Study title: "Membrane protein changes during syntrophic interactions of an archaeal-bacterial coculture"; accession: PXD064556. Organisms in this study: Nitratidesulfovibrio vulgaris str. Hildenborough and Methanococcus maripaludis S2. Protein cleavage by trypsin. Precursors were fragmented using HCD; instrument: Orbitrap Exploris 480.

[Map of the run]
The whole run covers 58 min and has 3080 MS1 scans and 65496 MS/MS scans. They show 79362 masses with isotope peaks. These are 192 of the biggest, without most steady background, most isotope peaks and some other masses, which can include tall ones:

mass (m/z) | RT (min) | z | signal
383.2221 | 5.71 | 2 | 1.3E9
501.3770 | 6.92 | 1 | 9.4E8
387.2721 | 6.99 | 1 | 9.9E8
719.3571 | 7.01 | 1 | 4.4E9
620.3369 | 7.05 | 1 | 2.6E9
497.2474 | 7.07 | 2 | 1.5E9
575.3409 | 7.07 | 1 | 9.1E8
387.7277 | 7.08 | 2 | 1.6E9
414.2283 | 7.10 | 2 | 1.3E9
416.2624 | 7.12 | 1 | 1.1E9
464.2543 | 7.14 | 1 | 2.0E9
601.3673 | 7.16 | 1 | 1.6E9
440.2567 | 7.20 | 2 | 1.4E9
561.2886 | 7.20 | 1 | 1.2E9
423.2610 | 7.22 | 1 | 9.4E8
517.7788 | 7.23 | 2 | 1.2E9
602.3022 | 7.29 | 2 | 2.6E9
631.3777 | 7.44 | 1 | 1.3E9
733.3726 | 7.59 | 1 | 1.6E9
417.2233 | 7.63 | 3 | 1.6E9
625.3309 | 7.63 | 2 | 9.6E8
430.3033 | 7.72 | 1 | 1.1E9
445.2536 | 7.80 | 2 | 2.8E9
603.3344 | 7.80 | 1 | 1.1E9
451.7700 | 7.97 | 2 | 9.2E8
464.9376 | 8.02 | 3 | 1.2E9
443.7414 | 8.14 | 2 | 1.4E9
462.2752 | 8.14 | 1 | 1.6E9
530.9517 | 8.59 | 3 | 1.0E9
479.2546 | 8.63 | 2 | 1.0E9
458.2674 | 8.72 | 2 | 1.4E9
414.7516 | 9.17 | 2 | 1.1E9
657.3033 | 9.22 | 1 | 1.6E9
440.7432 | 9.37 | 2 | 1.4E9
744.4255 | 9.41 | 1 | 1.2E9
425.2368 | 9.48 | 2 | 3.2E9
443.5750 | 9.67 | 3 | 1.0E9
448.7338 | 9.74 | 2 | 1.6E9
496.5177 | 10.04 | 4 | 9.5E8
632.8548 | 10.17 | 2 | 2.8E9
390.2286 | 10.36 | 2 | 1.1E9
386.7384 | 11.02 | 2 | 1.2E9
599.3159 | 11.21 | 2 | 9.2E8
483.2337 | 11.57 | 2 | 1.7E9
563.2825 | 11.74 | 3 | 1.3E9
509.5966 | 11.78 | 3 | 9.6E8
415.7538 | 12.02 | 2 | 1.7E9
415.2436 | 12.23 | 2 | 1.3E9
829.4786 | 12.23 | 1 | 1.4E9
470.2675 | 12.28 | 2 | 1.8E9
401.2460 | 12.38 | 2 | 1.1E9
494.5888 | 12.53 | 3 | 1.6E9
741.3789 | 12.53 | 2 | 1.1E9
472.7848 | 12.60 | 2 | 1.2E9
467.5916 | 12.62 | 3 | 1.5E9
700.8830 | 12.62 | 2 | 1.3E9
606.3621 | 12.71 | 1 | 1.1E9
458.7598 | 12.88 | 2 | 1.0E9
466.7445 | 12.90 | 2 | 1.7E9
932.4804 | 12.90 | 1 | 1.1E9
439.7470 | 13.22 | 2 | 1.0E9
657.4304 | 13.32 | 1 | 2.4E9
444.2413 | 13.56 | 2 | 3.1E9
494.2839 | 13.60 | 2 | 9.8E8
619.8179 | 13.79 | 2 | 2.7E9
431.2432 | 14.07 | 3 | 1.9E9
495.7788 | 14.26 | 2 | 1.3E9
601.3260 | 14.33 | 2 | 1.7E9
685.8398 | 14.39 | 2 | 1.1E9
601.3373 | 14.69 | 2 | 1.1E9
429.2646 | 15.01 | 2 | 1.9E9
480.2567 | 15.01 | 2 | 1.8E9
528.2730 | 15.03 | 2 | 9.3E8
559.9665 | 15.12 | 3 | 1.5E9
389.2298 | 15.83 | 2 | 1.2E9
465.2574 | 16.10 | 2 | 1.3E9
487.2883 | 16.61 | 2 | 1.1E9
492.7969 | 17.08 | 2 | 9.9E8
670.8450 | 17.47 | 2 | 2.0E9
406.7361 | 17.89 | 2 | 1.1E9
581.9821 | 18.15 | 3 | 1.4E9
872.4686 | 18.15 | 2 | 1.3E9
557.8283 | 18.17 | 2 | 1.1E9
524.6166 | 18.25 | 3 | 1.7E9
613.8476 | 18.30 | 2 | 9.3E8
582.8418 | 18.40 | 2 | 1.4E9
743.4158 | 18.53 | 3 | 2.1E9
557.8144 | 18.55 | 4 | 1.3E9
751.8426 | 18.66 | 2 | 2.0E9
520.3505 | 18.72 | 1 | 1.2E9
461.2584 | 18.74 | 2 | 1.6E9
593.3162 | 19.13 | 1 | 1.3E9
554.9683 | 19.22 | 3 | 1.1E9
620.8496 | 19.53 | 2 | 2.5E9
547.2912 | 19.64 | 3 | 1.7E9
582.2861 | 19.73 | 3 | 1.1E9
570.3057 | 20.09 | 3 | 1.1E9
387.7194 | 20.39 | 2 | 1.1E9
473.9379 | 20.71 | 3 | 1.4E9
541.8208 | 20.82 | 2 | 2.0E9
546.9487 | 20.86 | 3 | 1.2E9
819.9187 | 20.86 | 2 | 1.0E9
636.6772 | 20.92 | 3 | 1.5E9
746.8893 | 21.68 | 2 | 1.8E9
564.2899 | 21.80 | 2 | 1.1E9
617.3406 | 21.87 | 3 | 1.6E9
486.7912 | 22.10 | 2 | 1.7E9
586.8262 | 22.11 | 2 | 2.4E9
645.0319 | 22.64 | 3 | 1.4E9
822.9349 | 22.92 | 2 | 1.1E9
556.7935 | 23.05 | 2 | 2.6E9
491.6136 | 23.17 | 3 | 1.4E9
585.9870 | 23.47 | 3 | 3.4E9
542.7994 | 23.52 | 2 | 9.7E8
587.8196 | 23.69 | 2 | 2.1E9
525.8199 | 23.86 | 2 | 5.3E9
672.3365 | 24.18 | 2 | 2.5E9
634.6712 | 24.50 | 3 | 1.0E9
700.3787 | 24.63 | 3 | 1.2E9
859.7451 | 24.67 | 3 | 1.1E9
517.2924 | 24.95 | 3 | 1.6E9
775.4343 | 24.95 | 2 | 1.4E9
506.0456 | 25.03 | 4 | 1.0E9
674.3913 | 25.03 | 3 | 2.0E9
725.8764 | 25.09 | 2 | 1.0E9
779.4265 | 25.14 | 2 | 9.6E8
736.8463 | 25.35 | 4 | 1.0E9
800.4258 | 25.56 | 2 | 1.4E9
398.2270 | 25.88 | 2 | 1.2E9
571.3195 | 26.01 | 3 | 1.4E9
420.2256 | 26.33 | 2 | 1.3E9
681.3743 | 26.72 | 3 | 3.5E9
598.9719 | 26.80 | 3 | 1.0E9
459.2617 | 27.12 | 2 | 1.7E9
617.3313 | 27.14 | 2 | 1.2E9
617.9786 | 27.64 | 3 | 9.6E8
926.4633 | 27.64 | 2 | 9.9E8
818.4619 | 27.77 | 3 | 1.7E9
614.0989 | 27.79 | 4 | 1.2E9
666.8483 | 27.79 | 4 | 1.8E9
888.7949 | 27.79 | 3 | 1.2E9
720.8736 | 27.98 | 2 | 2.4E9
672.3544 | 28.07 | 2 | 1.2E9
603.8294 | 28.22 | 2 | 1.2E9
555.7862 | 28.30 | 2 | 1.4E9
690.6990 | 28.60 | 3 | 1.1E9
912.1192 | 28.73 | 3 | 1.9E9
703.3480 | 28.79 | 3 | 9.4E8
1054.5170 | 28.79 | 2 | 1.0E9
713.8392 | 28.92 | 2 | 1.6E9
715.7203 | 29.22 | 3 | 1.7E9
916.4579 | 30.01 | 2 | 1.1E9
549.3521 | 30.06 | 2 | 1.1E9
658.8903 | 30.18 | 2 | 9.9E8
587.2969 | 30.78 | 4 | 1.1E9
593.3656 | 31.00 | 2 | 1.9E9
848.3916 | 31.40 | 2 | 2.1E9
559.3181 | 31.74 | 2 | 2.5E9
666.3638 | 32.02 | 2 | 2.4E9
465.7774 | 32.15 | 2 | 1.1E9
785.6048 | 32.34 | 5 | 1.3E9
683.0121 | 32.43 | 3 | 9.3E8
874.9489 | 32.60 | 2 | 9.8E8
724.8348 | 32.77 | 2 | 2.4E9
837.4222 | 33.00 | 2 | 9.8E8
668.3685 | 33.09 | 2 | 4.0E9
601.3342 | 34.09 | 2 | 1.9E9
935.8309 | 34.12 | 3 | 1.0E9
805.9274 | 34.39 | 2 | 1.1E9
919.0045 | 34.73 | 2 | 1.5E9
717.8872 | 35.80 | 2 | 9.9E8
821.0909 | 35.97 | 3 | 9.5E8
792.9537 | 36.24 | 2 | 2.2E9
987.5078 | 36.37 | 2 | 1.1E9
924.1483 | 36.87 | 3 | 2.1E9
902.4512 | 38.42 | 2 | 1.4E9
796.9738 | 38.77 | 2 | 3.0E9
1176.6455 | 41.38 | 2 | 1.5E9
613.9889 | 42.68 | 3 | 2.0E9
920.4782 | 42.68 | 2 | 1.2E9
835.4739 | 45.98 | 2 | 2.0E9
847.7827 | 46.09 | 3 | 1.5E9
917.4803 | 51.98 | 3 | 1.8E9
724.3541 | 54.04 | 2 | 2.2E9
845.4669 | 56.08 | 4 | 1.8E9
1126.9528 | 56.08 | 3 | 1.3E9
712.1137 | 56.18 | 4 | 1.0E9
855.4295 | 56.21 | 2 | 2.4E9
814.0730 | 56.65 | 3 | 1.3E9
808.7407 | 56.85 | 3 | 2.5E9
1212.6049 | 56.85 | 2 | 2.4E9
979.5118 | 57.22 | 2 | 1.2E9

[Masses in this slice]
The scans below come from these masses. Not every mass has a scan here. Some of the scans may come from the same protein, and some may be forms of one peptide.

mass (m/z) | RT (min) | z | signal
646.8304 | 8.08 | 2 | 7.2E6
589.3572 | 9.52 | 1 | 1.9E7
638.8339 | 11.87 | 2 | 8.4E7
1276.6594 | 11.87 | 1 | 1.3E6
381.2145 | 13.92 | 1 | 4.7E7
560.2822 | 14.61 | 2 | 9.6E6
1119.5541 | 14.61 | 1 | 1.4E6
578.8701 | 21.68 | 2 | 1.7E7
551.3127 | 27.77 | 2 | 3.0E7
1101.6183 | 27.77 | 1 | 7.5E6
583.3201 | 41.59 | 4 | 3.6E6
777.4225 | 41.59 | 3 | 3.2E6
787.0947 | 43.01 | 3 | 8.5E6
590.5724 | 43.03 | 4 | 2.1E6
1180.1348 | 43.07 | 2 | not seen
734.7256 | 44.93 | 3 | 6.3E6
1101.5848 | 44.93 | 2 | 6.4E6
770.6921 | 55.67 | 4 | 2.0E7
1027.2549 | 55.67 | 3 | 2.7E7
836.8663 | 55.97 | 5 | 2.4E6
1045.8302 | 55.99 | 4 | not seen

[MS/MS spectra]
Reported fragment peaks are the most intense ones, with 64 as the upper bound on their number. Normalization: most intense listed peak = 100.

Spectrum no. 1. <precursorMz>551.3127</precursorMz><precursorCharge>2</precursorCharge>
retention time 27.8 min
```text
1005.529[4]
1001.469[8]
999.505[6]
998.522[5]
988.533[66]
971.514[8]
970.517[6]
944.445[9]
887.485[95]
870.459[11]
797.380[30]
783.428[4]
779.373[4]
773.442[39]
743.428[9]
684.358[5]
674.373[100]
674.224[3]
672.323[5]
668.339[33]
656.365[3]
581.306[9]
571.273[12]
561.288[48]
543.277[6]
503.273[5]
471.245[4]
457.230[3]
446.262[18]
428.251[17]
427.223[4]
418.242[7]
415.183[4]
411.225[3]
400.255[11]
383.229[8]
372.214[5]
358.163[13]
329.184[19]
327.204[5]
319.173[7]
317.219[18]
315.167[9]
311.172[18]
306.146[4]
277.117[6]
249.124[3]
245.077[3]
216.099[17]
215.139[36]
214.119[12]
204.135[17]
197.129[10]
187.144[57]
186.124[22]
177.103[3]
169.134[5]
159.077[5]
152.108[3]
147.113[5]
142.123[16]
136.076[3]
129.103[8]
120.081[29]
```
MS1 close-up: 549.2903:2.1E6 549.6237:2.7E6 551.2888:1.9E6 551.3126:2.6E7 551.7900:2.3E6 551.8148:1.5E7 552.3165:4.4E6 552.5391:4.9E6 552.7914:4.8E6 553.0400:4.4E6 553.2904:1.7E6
What each peak is: 147.113 (y1 +K); 204.135 (y2 +G); 317.219 (y3 +L); 446.262 (y4 +E); 561.288 (y5 +D); 674.373 (y6 +I); 773.442 (y7 +V); 887.485 (y8 +N); 988.533 (y9 +T); 215.139 (b2 +IT); 329.184 (b3 +N); 428.251 (b4 +V); 656.365 (b6 +ID); 129.103 (y1-H2O); 186.124 (y2-H2O); 543.277 (y5-H2O); 870.459 (y8-NH3); 970.517 (y9-H2O); 971.514 (y9-NH3); 197.129 (b2-H2O); 311.172 (b3-H2O); 411.225 (b4-NH3); 187.144 (a2); 400.255 (a4); 214.119 (NV internal); 216.099 (TN internal); 245.077 (DE internal); 315.167 (TNV internal); 327.204 (NVI internal); 358.163 (IDE internal); 415.183 (DELG internal); 457.230 (VIDE internal); 471.245 (IDEL internal)
Sequence: ITNVIDELGK
How sure: 0.99
From: Methyl-accepting chemotaxis protein (MMP0413, Q6M058)

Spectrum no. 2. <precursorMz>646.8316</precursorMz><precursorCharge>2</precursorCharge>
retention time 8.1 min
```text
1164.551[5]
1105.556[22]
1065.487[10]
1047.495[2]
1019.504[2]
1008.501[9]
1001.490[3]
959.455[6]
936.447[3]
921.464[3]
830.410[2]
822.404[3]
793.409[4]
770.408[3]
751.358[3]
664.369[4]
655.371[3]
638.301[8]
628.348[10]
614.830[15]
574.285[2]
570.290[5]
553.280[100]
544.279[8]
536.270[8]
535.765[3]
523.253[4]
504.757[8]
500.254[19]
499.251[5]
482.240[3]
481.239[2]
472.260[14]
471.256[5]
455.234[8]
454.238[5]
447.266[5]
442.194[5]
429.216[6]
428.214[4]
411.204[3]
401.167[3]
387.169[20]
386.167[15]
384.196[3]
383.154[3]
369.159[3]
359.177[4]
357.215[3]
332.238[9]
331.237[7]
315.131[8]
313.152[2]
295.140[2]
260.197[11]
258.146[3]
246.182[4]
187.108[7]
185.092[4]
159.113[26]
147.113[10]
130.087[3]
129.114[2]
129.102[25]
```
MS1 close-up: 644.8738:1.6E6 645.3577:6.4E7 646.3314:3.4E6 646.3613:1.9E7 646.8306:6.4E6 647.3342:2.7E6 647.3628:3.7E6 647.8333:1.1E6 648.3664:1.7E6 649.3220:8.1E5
What each peak is: 147.113 (y1 +K); 523.253 (y4 +TM(ox)Q); 751.358 (y6 +ID); 822.404 (y7 +A); 936.447 (y8 +N); 1065.487 (y9 +E); 1164.551 (y10 +V); 357.215 (b3 +KVE); 471.256 (b4 +N); 655.371 (b6 +AI); 770.408 (b7 +D); 129.102 (y1-H2O); 130.087 (y1-NH3); 258.146 (y2-NH3); 574.285 (y5-CH4SO); 1001.490 (y9-CH4SO); 614.830 (prec-CH4SO²⁺)
Sequence: KVENAIDTM(ox)QK
How sure: 0.90
From: Methyl-accepting chemotaxis protein (MMP0413, Q6M058)

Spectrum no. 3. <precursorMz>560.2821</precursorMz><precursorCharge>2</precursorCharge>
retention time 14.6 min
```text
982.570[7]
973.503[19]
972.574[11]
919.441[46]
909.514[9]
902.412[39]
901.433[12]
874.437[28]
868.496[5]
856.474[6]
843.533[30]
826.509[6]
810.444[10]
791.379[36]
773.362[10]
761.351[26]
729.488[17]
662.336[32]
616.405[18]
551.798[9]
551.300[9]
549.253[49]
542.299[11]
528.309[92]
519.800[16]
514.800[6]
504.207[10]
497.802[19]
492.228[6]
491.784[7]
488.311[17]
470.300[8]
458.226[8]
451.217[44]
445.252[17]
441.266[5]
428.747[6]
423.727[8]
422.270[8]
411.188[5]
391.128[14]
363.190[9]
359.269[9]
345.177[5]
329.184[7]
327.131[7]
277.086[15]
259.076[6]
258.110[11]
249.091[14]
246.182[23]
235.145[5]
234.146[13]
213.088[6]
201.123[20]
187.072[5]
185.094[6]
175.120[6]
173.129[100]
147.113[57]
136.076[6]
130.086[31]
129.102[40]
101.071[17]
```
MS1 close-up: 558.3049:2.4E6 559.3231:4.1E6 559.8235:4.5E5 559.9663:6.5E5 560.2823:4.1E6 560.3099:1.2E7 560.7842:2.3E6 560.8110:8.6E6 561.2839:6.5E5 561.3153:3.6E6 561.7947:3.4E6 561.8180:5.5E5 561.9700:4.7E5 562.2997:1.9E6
What each peak is: 147.113 (y1 +K); 234.146 (y2 +S); 363.190 (y3 +E); 492.228 (y4 +E); 549.253 (y5 +G); 662.336 (y6 +L); 791.379 (y7 +E); 919.441 (y8 +Q); 201.123 (b2 +SI); 329.184 (b3 +Q); 458.226 (b4 +E); 129.102 (y1-H2O); 130.086 (y1-NH3); 345.177 (y3-H2O); 773.362 (y7-H2O); 901.433 (y8-H2O); 902.412 (y8-NH3); 451.217 (y8-H2O²⁺); 173.129 (a2); 187.072 (GE internal); 258.110 (QE internal); 101.071 (immonium Q)
Sequence: SIQELGEESK
How sure: 0.99
From: Methyl-accepting chemotaxis protein (MMP0413, Q6M058)
Looks chimeric with: M(ox)ENLKEIVK, charge 2, m/z 560.31; its peaks: 246.182 (y2); 277.086 (b2); 359.269 (y3); 391.128 (b3); 488.311 (y4); 616.405 (y5); 729.488 (y6); 761.351 (b6); 843.533 (y7); 874.437 (b7); 972.574 (y8); 973.503 (b8)

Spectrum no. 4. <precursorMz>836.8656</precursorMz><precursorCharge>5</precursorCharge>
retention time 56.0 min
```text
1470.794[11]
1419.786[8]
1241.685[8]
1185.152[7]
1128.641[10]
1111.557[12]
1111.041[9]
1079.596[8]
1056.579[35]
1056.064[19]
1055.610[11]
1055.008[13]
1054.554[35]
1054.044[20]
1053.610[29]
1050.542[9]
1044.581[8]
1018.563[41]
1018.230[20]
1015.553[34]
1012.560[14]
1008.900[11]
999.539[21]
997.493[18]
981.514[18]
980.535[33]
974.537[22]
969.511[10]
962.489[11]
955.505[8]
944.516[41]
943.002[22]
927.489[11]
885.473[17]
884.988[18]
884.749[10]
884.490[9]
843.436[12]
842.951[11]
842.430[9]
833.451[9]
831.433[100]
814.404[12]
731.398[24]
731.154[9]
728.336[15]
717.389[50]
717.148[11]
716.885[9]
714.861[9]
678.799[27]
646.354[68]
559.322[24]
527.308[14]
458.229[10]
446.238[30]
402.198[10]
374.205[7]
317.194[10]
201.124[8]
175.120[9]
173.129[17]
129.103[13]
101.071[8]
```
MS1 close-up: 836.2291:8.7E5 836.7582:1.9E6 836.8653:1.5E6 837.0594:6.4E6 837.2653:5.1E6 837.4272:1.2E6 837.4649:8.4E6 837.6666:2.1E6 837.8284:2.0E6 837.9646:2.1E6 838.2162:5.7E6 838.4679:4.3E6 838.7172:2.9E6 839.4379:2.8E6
What each peak is: 175.120 (y1 +R); 317.194 (y3 +AA); 446.238 (y4 +E); 559.322 (y5 +I); 646.354 (y6 +S); 717.389 (y7 +A); 831.433 (y8 +N); 944.516 (y9 +L); 1015.553 (y10 +A); 1128.641 (y11 +L); 1419.786 (y27²⁺); 1241.685 (y35³⁺); 201.124 (b2 +SI); 458.229 (b4 +QE); 842.951 (b15²⁺); 943.002 (b17²⁺ +TV); 999.539 (b18²⁺ +L); 980.535 (b27³⁺); 1018.230 (b28³⁺ +L); 1079.596 (b30³⁺ +LA); 814.404 (y8-NH3); 927.489 (y9-NH3); 173.129 (a2); 833.451 (prec-NH3⁵⁺); 101.071 (immonium Q); 1018.563 (b28³⁺ M+1)
Sequence: SIQELGEESKKINEVTVLIKDVAEQTGLLALNASIEAAR
How sure: 0.90
From: Methyl-accepting chemotaxis protein (MMP0413, Q6M058)

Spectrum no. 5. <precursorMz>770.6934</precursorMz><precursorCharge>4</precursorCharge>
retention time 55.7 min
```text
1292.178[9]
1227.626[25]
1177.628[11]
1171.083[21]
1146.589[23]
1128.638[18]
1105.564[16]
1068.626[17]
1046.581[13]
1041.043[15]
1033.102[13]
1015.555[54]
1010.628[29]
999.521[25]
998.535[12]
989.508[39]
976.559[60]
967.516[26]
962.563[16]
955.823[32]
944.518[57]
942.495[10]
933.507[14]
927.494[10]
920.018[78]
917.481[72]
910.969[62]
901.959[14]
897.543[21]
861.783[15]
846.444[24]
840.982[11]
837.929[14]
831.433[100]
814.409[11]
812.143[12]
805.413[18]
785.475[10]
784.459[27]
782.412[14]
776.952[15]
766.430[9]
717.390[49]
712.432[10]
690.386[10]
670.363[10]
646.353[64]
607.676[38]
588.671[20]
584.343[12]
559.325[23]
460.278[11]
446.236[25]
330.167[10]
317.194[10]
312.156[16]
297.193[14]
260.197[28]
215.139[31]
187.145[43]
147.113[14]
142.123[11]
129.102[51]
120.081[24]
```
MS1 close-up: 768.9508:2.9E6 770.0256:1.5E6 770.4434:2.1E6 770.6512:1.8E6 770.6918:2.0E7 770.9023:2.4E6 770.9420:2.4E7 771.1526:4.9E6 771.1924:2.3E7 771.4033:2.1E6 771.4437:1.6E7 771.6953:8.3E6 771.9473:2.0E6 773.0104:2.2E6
Against scan 4, the neutral mass is about 1100.55 Da lighter. The peaks in common include that scan's y4, y5, y6, y7, y8, y9, y10 and y11.
What each peak is: 317.194 (y3 +AAR); 446.236 (y4 +E); 559.325 (y5 +I); 646.353 (y6 +S); 717.390 (y7 +A); 831.433 (y8 +N); 944.518 (y9 +L); 1015.555 (y10 +A); 1128.638 (y11 +L); 584.343 (b5); 784.459 (b7 +TV); 897.543 (b8 +L); 1010.628 (b9 +I); 712.432 (b13²⁺); 776.952 (b14²⁺ +E); 840.982 (b15²⁺ +Q); 920.018 (b17²⁺ +TG); 976.559 (b18²⁺ +L); 1033.102 (b19²⁺ +L); 1068.626 (b20²⁺ +A); 812.143 (b23³⁺ +LNA); 814.409 (y8-NH3); 927.494 (y9-NH3); 998.535 (y10-NH3); 766.430 (prec-NH3⁴⁺)
Sequence: KINEVTVLIKDVAEQTGLLALNASIEAAR
How sure: 0.99
From: Methyl-accepting chemotaxis protein (MMP0413, Q6M058)
Looks chimeric with: ITDPAKLMEFIEQEEKMLKDMVAEIK, charge 4, m/z 770.65; its peaks: 147.113 (y1); 215.139 (b2); 260.197 (y2); 330.167 (b3); 460.278 (y4); 690.386 (y6); 805.413 (y7); 933.507 (y8); 999.521 (b9); 1146.589 (b10); 1177.628 (y10)

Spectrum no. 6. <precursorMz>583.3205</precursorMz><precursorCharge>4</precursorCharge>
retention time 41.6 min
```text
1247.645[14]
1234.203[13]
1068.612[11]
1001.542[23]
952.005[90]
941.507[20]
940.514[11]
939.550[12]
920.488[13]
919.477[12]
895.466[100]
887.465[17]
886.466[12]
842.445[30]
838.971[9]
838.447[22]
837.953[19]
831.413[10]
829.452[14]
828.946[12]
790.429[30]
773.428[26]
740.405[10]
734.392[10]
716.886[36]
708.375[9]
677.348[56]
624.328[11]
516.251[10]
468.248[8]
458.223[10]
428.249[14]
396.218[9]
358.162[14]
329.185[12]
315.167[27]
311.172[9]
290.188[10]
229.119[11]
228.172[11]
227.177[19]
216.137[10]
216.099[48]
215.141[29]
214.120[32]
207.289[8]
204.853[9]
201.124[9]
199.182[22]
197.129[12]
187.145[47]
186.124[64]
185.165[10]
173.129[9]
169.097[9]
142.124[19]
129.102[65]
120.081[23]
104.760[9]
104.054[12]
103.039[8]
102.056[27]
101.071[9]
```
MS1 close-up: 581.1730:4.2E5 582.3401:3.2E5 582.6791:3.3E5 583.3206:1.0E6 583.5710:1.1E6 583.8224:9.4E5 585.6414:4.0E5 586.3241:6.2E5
Compared with scan 1, the neutral mass is about 1228.64 Da heavier. Recurring here: scan 1's b2, b3 and b4.
What each peak is: 677.348 (y6); 790.429 (y7 +L); 919.477 (y8 +E); 1247.645 (y11 +SIQ); 624.328 (y11²⁺); 716.886 (y13²⁺ +GK); 773.428 (y14²⁺ +L); 837.953 (y15²⁺ +E); 895.466 (y16²⁺ +D); 952.005 (y17²⁺ +I); 1001.542 (y18²⁺ +V); 215.141 (b2 +IT); 329.185 (b3 +N); 428.249 (b4 +V); 920.488 (b17²⁺); 129.102 (y1-H2O); 708.375 (y13-NH3²⁺); 828.946 (y15-H2O²⁺); 886.466 (y16-H2O²⁺); 197.129 (b2-H2O); 311.172 (b3-H2O); 187.145 (a2); 173.129 (SI-CO internal); 186.124 (GK internal); 201.124 (SI internal); 214.120 (NV internal); 216.099 (TN internal); 229.119 (ID internal); 315.167 (TNV internal); 358.162 (IDE internal); 458.223 (SIQE internal); 101.071 (immonium Q); 102.056 (immonium E); 829.452 (y15-H2O²⁺ M+1); 838.447 (y15²⁺ M+1)
Sequence: ITNVIDELGKSIQELGEESKK
How sure: 0.99
From: Methyl-accepting chemotaxis protein (MMP0413, Q6M058)

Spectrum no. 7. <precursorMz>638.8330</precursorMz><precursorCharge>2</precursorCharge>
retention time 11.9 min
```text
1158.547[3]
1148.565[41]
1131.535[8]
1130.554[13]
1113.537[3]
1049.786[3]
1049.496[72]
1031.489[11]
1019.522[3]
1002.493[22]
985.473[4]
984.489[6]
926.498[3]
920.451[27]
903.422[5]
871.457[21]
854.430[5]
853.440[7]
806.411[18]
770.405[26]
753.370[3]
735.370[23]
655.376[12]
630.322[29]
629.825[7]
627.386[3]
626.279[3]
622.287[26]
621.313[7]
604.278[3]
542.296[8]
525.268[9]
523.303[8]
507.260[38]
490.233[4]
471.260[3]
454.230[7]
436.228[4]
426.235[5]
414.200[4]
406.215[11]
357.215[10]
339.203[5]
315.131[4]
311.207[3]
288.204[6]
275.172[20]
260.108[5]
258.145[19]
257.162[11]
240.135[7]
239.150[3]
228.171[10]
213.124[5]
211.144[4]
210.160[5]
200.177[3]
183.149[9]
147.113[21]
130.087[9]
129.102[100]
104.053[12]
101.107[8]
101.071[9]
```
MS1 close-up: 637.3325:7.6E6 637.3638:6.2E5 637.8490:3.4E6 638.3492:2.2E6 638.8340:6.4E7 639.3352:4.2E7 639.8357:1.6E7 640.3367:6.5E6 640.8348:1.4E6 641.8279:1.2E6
Against scan 2, this peptide measures about 16.00 Da lighter. Shared peaks include that scan's b3, b4, b6, b7 and y1. Shifted by that mass: that scan's y4 to 507.260, y6 to 735.370, y7 to 806.411, y8 to 920.451, y9 to 1049.496.
What each peak is: 147.113 (y1 +K); 275.172 (y2 +Q); 406.215 (y3 +M); 507.260 (y4 +T); 622.287 (y5 +D); 735.370 (y6 +I); 806.411 (y7 +A); 920.451 (y8 +N); 1049.496 (y9 +E); 1148.565 (y10 +V); 228.171 (b2 +KV); 357.215 (b3 +E); 471.260 (b4 +N); 542.296 (b5 +A); 655.376 (b6 +I); 770.405 (b7 +D); 871.457 (b8 +T); 436.228 (b8²⁺); 1002.493 (b9 +M); 1130.554 (b10 +Q); 129.102 (y1-H2O); 130.087 (y1-NH3); 257.162 (y2-H2O); 258.145 (y2-NH3); 490.233 (y4-NH3); 604.278 (y5-H2O); 903.422 (y8-NH3); 1031.489 (y9-H2O); 1131.535 (y10-NH3); 210.160 (b2-H2O); 211.144 (b2-NH3); 339.203 (b3-H2O); 454.230 (b4-NH3); 525.268 (b5-NH3); 853.440 (b8-H2O); 854.430 (b8-NH3); 984.489 (b9-H2O); 985.473 (b9-NH3); 1113.537 (b10-NH3); 101.107 (a1); 200.177 (a2); 627.386 (a6); 629.825 (prec-H2O²⁺); 630.322 (prec-NH3²⁺); 260.108 (MQ internal); 315.131 (ENA internal); 414.200 (VENA internal); 101.071 (immonium Q); 104.053 (immonium M)
Sequence: KVENAIDTMQK
How sure: 0.99
From: Methyl-accepting chemotaxis protein (MMP0413, Q6M058)

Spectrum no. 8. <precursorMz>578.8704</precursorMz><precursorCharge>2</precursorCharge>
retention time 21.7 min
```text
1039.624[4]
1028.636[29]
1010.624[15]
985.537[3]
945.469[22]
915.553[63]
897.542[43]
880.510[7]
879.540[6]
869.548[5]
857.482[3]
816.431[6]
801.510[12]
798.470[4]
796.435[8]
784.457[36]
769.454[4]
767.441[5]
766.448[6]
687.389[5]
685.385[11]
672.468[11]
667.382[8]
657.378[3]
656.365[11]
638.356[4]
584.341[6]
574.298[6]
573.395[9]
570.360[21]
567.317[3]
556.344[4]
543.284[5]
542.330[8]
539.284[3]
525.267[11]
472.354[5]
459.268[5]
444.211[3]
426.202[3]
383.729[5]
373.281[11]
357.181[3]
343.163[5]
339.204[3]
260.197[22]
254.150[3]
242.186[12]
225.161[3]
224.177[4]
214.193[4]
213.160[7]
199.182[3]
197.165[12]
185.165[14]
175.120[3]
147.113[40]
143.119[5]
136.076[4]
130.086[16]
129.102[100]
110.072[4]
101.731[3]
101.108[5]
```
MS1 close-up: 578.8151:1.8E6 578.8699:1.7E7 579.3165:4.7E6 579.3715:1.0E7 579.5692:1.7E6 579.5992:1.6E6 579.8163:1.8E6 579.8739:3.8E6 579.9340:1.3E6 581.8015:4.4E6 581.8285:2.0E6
Compared with scan 5, this peptide measures about 1923.02 Da lighter. Shared peaks include scan 5's b5, b7, b8 and b9.
What each peak is: 147.113 (y1 +K); 260.197 (y2 +I); 373.281 (y3 +L); 472.354 (y4 +V); 573.395 (y5 +T); 672.468 (y6 +V); 801.510 (y7 +E); 915.553 (y8 +N); 1028.636 (y9 +I); 242.186 (b2 +KI); 584.341 (b5 +NEV); 685.385 (b6 +T); 784.457 (b7 +V); 897.542 (b8 +L); 1010.624 (b9 +I); 129.102 (y1-H2O); 130.086 (y1-NH3); 224.177 (b2-H2O); 225.161 (b2-NH3); 339.204 (b3-NH3); 567.317 (b5-NH3); 667.382 (b6-H2O); 766.448 (b7-H2O); 383.729 (b7-H2O²⁺); 879.540 (b8-H2O); 880.510 (b8-NH3); 101.108 (a1); 214.193 (a2); 556.344 (a5); 869.548 (a8); 570.360 (prec-NH3²⁺); 185.165 (VL-CO internal); 213.160 (VL internal); 343.163 (NEV internal); 357.181 (INE internal); 444.211 (NEVT internal)
Sequence: KINEVTVLIK
How sure: 0.99
From: Methyl-accepting chemotaxis protein (MMP0413, Q6M058)

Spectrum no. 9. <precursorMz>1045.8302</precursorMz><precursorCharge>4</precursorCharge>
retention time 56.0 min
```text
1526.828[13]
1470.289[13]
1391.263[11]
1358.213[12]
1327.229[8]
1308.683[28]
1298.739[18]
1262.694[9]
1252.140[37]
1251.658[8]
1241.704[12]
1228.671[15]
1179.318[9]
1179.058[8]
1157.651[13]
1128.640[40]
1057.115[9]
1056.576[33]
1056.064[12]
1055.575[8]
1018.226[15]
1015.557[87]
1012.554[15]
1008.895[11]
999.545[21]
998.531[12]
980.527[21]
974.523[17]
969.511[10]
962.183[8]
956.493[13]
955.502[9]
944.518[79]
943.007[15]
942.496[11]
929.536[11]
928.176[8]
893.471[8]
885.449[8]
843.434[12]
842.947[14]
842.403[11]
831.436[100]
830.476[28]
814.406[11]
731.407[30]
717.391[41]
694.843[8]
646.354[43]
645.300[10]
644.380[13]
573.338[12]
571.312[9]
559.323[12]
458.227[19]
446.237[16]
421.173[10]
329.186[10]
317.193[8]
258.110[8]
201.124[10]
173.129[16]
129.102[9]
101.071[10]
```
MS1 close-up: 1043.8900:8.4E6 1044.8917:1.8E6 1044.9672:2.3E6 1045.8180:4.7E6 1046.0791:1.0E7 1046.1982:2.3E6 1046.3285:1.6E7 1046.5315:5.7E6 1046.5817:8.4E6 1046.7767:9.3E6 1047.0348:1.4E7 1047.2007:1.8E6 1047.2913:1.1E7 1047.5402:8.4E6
The same neutral mass as scan 4, at another charge and at about the same time. Shared peaks include scan 4's y4, y5, y6, y7, y8, y9, y10 and y11.
What each peak is: 317.193 (y3 +AAR); 446.237 (y4 +E); 559.323 (y5 +I); 646.354 (y6 +S); 717.391 (y7 +A); 831.436 (y8 +N); 944.518 (y9 +L); 1015.557 (y10 +A); 1128.640 (y11 +L); 1298.739 (y13 +GL); 201.124 (b2 +SI); 329.186 (b3 +Q); 458.227 (b4 +E); 571.312 (b5 +L); 842.947 (b15²⁺); 893.471 (b16²⁺ +T); 943.007 (b17²⁺ +V); 999.545 (b18²⁺ +L); 1262.694 (b23²⁺); 1327.229 (b24²⁺ +E); 1391.263 (b25²⁺ +Q); 1470.289 (b27²⁺ +TG); 980.527 (b27³⁺); 1526.828 (b28²⁺ +L); 1018.226 (b28³⁺); 814.406 (y8-NH3); 998.531 (y10-NH3); 173.129 (a2); 258.110 (QE internal); 101.071 (immonium Q)
Sequence: SIQELGEESKKINEVTVLIKDVAEQTGLLALNASIEAAR
How sure: 0.99
From: Methyl-accepting chemotaxis protein (MMP0413, Q6M058)

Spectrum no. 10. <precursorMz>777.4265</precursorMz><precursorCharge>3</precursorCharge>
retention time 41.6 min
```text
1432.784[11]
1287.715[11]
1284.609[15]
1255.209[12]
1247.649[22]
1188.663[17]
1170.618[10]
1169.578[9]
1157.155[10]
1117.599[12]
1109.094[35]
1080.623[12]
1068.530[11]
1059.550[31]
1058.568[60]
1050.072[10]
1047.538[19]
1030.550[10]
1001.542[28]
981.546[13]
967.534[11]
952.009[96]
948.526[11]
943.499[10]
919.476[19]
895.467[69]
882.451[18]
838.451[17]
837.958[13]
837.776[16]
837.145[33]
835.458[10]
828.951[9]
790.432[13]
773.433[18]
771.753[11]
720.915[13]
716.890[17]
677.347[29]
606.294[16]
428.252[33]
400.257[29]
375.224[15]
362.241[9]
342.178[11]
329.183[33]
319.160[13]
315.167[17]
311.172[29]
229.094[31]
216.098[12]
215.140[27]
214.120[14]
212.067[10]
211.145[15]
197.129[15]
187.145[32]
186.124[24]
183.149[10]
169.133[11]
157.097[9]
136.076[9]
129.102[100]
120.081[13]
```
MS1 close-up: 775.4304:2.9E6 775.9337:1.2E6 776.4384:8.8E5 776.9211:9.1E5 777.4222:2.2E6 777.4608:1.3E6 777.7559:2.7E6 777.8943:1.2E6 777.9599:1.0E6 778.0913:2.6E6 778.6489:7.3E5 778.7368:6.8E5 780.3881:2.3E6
Same neutral mass as scan 6, at another charge and at about the same time. Shared peaks include scan 6's y8, y11, y13²⁺, y14²⁺, y15²⁺, y16²⁺, y17²⁺ and y18²⁺.
What each peak is: 362.241 (y3 +SKK); 677.347 (y6 +GEE); 790.432 (y7 +L); 919.476 (y8 +E); 1047.538 (y9 +Q); 1247.649 (y11 +SI); 1432.784 (y13 +GK); 716.890 (y13²⁺); 773.433 (y14²⁺ +L); 837.958 (y15²⁺ +E); 895.467 (y16²⁺ +D); 952.009 (y17²⁺ +I); 1001.542 (y18²⁺ +V); 1058.568 (y19²⁺ +N); 1109.094 (y20²⁺ +T); 215.140 (b2 +IT); 329.183 (b3 +N); 428.252 (b4 +V); 129.102 (y1-H2O); 828.951 (y15-H2O²⁺); 943.499 (y17-NH3²⁺); 197.129 (b2-H2O); 311.172 (b3-H2O); 187.145 (a2); 400.257 (a4); 771.753 (prec-NH3³⁺); 186.124 (GK internal); 214.120 (NV internal); 216.098 (TN internal); 315.167 (TNV internal)
Sequence: ITNVIDELGKSIQELGEESKK
How sure: 0.99
From: Methyl-accepting chemotaxis protein (MMP0413, Q6M058)

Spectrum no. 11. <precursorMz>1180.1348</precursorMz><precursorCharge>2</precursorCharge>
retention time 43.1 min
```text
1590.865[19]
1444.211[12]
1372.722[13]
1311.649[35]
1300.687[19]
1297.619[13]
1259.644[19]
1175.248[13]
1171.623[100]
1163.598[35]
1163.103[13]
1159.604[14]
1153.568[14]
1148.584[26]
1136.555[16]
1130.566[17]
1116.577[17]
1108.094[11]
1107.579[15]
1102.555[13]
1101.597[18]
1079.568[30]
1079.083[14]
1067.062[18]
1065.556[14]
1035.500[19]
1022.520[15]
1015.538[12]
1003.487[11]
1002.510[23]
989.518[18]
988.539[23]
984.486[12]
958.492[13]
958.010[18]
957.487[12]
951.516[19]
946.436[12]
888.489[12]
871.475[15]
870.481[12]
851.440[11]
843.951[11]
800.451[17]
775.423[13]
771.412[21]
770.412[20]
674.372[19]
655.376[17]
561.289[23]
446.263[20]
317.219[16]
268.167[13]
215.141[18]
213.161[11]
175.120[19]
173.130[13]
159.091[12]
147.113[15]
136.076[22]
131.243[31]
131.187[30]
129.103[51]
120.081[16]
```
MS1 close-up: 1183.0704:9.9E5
Relative to scan 7, the neutral mass is about 1082.60 Da heavier. Recurring here: scan 7's b6, b7, b9, b10 and y1.
What each peak is: 147.113 (y1 +K); 317.219 (y3 +LG); 446.263 (y4 +E); 561.289 (y5 +D); 674.372 (y6 +I); 988.539 (y9 +TNV); 1101.597 (y10 +I); 655.376 (b6); 770.412 (b7 +D); 1002.510 (b9 +TM); 1130.566 (b10 +Q); 957.487 (b17²⁺); 129.103 (y1-H2O); 843.951 (y15-H2O²⁺); 1107.579 (y20-NH3²⁺); 984.486 (b9-H2O); 1102.555 (a10); 1171.623 (prec-NH3²⁺)
Sequence: KVENAIDTMQKITNVIDELGK
How sure: 0.99
From: Methyl-accepting chemotaxis protein (MMP0413, Q6M058)

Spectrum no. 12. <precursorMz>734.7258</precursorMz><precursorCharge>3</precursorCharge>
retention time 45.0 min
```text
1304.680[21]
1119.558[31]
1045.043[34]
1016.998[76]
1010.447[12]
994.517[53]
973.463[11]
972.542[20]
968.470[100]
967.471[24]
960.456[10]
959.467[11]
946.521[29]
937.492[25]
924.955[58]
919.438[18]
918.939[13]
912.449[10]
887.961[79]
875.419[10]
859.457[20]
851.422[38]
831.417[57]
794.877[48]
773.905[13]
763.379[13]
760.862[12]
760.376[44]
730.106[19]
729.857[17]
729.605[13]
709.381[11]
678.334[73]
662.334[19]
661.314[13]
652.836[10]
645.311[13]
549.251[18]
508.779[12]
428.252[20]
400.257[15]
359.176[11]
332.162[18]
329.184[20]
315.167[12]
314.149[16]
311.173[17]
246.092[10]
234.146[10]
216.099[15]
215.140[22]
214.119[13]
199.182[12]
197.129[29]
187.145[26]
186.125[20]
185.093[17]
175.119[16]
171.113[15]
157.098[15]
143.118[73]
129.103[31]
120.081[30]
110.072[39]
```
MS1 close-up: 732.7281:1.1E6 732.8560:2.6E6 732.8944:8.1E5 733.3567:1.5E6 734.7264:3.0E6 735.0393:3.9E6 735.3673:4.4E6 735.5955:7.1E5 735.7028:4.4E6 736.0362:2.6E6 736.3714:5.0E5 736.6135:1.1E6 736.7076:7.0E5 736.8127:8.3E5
Against scan 6, this peptide measures about 128.10 Da lighter. Shared peaks include scan 6's b2, b3 and b4. Moved by the same mass, divided by the ion's charge: scan 6's y6 to 549.251 (y5 here), y7 to 662.334 (y6 here), y11 to 1119.558 (y10 here), y13²⁺ to 652.836 (y12²⁺ here), y14²⁺ to 709.381 (y13²⁺ here).
What each peak is: 234.146 (y2 +SK); 549.251 (y5 +GEE); 662.334 (y6 +L); 919.438 (y8 +QE); 1119.558 (y10 +SI); 1304.680 (y12 +GK); 652.836 (y12²⁺); 709.381 (y13²⁺ +L); 773.905 (y14²⁺ +E); 831.417 (y15²⁺ +D); 887.961 (y16²⁺ +I); 937.492 (y17²⁺ +V); 994.517 (y18²⁺ +N); 1045.043 (y19²⁺ +T); 215.140 (b2 +IT); 329.184 (b3 +N); 428.252 (b4 +V); 129.103 (y1-H2O); 645.311 (y6-NH3); 197.129 (b2-H2O); 311.173 (b3-H2O); 187.145 (a2); 400.257 (a4); 315.167 (TNV internal)
Sequence: ITNVIDELGKSIQELGEESK
How sure: 0.99
From: Methyl-accepting chemotaxis protein (MMP0413, Q6M058)

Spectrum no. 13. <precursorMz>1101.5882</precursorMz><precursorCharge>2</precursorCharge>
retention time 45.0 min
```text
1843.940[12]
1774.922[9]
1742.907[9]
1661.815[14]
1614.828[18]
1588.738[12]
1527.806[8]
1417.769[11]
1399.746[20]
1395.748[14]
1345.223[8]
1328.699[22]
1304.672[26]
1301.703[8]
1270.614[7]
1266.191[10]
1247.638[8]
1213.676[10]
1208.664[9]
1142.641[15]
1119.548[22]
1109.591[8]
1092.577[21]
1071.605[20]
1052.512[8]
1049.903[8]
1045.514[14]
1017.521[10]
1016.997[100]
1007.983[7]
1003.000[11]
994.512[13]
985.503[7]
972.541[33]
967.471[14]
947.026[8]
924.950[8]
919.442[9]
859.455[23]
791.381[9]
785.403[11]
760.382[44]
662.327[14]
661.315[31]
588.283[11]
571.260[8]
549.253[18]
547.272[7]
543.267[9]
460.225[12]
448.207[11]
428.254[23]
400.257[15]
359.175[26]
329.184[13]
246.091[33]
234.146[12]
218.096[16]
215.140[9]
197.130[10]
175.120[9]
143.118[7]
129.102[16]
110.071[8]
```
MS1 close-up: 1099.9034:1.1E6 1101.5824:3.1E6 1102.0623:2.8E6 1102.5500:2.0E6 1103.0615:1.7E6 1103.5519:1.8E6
Same neutral mass as scan 12, at another charge and at about the same time. The peaks in common include that scan's b4, y2, y5, y6, y8, y10, y12 and y18²⁺.
What each peak is: 234.146 (y2 +SK); 549.253 (y5 +GEE); 662.327 (y6 +L); 791.381 (y7 +E); 919.442 (y8 +Q); 1119.548 (y10 +SI); 1247.638 (y11 +K); 1304.672 (y12 +G); 1417.769 (y13 +L); 1661.815 (y15 +DE); 1774.922 (y16 +I); 994.512 (y18²⁺ +NV); 215.140 (b2 +IT); 329.184 (b3 +N); 428.254 (b4 +V); 785.403 (b7 +IDE); 129.102 (y1-H2O); 1399.746 (y13-H2O); 985.503 (y18-H2O²⁺); 197.130 (b2-H2O); 400.257 (a4); 1092.577 (prec-H2O²⁺)
Sequence: ITNVIDELGKSIQELGEESK
How sure: 0.99
From: Methyl-accepting chemotaxis protein (MMP0413, Q6M058)
Looks chimeric with: NMITGASQADAAVLVVNVDDAK, charge 2, m/z 1101.55; its peaks: 246.091 (b2); 359.175 (b3); 448.207 (y4); 460.225 (b4); 547.272 (y5); 588.283 (b6); 661.315 (y6); 760.382 (y7); 859.455 (y8); 972.541 (y9); 1071.605 (y10); 1142.641 (y11); 1213.676 (y12); 1527.806 (y15); 1742.907 (y18); 1843.940 (y19)

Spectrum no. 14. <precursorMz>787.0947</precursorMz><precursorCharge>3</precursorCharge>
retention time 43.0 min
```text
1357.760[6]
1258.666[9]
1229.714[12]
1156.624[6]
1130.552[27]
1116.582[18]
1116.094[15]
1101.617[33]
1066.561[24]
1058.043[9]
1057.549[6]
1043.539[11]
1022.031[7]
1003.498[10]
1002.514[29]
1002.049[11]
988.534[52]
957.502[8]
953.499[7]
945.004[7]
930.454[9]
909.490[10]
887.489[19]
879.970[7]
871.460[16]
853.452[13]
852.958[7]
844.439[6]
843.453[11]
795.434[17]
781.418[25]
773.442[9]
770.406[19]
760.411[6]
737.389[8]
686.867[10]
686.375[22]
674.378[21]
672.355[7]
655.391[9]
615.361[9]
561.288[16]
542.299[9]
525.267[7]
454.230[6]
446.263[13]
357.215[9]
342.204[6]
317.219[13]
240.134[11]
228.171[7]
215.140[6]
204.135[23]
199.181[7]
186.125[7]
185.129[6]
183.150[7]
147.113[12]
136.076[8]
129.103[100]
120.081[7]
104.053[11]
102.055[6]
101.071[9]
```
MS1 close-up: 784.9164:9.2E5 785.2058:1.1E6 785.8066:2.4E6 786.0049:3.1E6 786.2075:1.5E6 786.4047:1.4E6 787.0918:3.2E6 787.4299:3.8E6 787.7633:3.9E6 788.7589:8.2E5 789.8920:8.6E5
The same neutral mass as scan 11, in a different charge state and at about the same time. Shared peaks include scan 11's b17²⁺, y1, y3, y4, y5, y6, y9 and y10.
What each peak is: 147.113 (y1 +K); 204.135 (y2 +G); 317.219 (y3 +L); 446.263 (y4 +E); 561.288 (y5 +D); 674.378 (y6 +I); 773.442 (y7 +V); 887.489 (y8 +N); 988.534 (y9 +T); 1101.617 (y10 +I); 1229.714 (y11 +K); 615.361 (y11²⁺); 1357.760 (y12 +Q); 795.434 (y14²⁺ +TM); 852.958 (y15²⁺ +D); 909.490 (y16²⁺ +I); 945.004 (y17²⁺ +A); 1066.561 (y19²⁺ +EN); 1116.094 (y20²⁺ +V); 228.171 (b2 +KV); 357.215 (b3 +E); 542.299 (b5 +NA); 770.406 (b7 +ID); 871.460 (b8 +T); 1130.552 (b10 +MQ); 1258.666 (b11 +K); 686.375 (b12²⁺ +I); 843.453 (b15²⁺ +TNV); 957.502 (b17²⁺ +ID); 1022.031 (b18²⁺ +E); 129.103 (y1-H2O); 186.125 (y2-H2O); 844.439 (y15-NH3²⁺); 1057.549 (y19-H2O²⁺); 1058.043 (y19-NH3²⁺); 454.230 (b4-NH3); 525.267 (b5-NH3); 853.452 (b8-H2O); 781.418 (prec-NH3³⁺); 185.129 (AI internal); 215.140 (IT internal); 101.071 (immonium Q); 102.055 (immonium E); 104.053 (immonium M)
Sequence: KVENAIDTMQKITNVIDELGK
How sure: 0.99
From: Methyl-accepting chemotaxis protein (MMP0413, Q6M058)

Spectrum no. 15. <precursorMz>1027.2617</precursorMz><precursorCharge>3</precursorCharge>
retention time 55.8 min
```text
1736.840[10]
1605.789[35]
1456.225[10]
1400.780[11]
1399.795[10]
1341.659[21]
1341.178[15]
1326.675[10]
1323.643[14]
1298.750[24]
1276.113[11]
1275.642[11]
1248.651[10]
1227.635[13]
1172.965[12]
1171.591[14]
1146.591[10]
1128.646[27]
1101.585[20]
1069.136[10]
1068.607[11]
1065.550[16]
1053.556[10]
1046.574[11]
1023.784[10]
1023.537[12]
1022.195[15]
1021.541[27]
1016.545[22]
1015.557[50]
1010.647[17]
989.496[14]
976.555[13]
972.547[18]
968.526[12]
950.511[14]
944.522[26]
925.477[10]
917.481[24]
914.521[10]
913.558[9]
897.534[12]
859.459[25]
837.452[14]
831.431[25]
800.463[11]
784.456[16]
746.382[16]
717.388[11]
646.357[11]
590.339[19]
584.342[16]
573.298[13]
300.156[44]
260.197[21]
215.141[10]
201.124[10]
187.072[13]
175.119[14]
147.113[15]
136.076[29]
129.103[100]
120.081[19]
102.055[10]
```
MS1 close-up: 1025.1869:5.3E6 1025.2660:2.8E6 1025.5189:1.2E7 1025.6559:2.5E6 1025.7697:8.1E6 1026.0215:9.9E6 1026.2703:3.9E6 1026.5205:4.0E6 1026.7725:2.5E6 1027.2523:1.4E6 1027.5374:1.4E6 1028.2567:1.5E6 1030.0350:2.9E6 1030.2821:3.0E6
Same neutral mass as scan 5, at another charge and at about the same time. The peaks in common include scan 5's b18²⁺, b20²⁺, y6, y7, y8, y9, y10 and y11.
What each peak is: 175.119 (y1 +R); 646.357 (y6); 717.388 (y7 +A); 831.431 (y8 +N); 944.522 (y9 +L); 1015.557 (y10 +A); 1128.646 (y11 +L); 1298.750 (y13 +GL); 1399.795 (y14 +T); 584.342 (b5); 784.456 (b7 +TV); 897.534 (b8 +L); 976.555 (b18²⁺); 1068.607 (b20²⁺ +LA); 300.156 (VAE internal); 102.055 (immonium E)
Sequence: KINEVTVLIKDVAEQTGLLALNASIEAAR
How sure: 0.90
From: Methyl-accepting chemotaxis protein (MMP0413, Q6M058)

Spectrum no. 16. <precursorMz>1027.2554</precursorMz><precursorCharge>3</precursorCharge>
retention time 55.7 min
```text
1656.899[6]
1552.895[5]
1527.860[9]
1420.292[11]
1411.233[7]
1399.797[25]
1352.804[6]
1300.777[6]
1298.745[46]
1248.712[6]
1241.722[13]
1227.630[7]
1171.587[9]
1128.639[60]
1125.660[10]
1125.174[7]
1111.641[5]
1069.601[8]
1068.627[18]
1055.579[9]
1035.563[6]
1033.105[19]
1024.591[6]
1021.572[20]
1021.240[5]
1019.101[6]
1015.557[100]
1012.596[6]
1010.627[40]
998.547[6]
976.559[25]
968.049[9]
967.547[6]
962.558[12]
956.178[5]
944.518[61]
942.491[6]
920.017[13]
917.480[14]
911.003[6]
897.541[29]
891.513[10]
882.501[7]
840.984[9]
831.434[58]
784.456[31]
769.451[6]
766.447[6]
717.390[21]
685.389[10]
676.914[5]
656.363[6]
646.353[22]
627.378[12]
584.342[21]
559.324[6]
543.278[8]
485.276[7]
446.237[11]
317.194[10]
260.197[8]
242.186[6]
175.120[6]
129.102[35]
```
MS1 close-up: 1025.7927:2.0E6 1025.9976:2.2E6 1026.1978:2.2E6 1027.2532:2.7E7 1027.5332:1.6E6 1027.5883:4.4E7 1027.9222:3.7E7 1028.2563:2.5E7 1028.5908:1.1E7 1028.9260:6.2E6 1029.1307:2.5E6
The same neutral mass as scan 5, in a different charge state and at about the same time. Shared peaks include scan 5's y4, y5, y6, y7, y8, y9, y10 and y11.
What each peak is: 175.120 (y1 +R); 317.194 (y3 +AA); 446.237 (y4 +E); 559.324 (y5 +I); 646.353 (y6 +S); 717.390 (y7 +A); 831.434 (y8 +N); 944.518 (y9 +L); 1015.557 (y10 +A); 1128.639 (y11 +L); 1241.722 (y12 +L); 1298.745 (y13 +G); 1399.797 (y14 +T); 1527.860 (y15 +Q); 1656.899 (y16 +E); 1035.563 (y20²⁺); 1248.712 (y24²⁺); 242.186 (b2 +KI); 485.276 (b4 +NE); 584.342 (b5 +V); 685.389 (b6 +T); 784.456 (b7 +V); 897.541 (b8 +L); 1010.627 (b9 +I); 627.378 (b11²⁺ +KD); 1352.804 (b12 +V); 676.914 (b12²⁺); 1552.895 (b14 +AE); 840.984 (b15²⁺ +Q); 891.513 (b16²⁺ +T); 920.017 (b17²⁺ +G); 976.559 (b18²⁺ +L); 1033.105 (b19²⁺ +L); 1068.627 (b20²⁺ +A); 1125.174 (b21²⁺ +L); 766.447 (b7-H2O); 882.501 (b16-H2O²⁺); 911.003 (b17-H2O²⁺); 967.547 (b18-H2O²⁺); 968.049 (b18-NH3²⁺); 1024.591 (b19-NH3²⁺); 1021.240 (prec-H2O³⁺); 1021.572 (prec-NH3³⁺)
Sequence: KINEVTVLIKDVAEQTGLLALNASIEAAR
How sure: 0.99
From: Methyl-accepting chemotaxis protein (MMP0413, Q6M058)

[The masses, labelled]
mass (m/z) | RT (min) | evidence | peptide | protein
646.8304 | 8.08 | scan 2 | KVENAIDTM(ox)QK | Methyl-accepting chemotaxis protein (Q6M058)
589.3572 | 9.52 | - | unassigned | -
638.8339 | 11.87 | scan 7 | KVENAIDTMQK | Methyl-accepting chemotaxis protein (Q6M058)
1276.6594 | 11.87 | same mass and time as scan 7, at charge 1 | KVENAIDTMQK | Methyl-accepting chemotaxis protein (Q6M058)
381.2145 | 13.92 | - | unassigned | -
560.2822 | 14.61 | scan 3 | SIQELGEESK | Methyl-accepting chemotaxis protein (Q6M058)
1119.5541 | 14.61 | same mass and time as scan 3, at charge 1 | SIQELGEESK | Methyl-accepting chemotaxis protein (Q6M058)
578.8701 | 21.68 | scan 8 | KINEVTVLIK | Methyl-accepting chemotaxis protein (Q6M058)
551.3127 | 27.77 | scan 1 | ITNVIDELGK | Methyl-accepting chemotaxis protein (Q6M058)
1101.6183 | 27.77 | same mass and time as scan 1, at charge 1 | ITNVIDELGK | Methyl-accepting chemotaxis protein (Q6M058)
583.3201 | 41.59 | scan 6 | ITNVIDELGKSIQELGEESKK | Methyl-accepting chemotaxis protein (Q6M058)
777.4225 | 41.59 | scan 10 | ITNVIDELGKSIQELGEESKK | Methyl-accepting chemotaxis protein (Q6M058)
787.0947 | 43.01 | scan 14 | KVENAIDTMQKITNVIDELGK | Methyl-accepting chemotaxis protein (Q6M058)
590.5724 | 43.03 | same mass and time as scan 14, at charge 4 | KVENAIDTMQKITNVIDELGK | Methyl-accepting chemotaxis protein (Q6M058)
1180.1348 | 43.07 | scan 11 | KVENAIDTMQKITNVIDELGK | Methyl-accepting chemotaxis protein (Q6M058)
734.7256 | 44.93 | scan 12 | ITNVIDELGKSIQELGEESK | Methyl-accepting chemotaxis protein (Q6M058)
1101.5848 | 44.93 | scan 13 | ITNVIDELGKSIQELGEESK | Methyl-accepting chemotaxis protein (Q6M058)
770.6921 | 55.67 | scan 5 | KINEVTVLIKDVAEQTGLLALNASIEAAR | Methyl-accepting chemotaxis protein (Q6M058)
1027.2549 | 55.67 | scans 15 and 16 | KINEVTVLIKDVAEQTGLLALNASIEAAR | Methyl-accepting chemotaxis protein (Q6M058)
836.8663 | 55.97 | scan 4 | SIQELGEESKKINEVTVLIKDVAEQTGLLALNASIEAAR | Methyl-accepting chemotaxis protein (Q6M058)
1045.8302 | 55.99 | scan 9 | SIQELGEESKKINEVTVLIKDVAEQTGLLALNASIEAAR | Methyl-accepting chemotaxis protein (Q6M058)

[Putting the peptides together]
- Scans 1, 2, 3, 4, 5, 6, 7, 8, 9, 10, 11, 12, 13, 14, 15 and 16: 9 peptides of Methyl-accepting chemotaxis protein (MMP0413, Q6M058). These scans cover residues 514-573 of its 731 residues.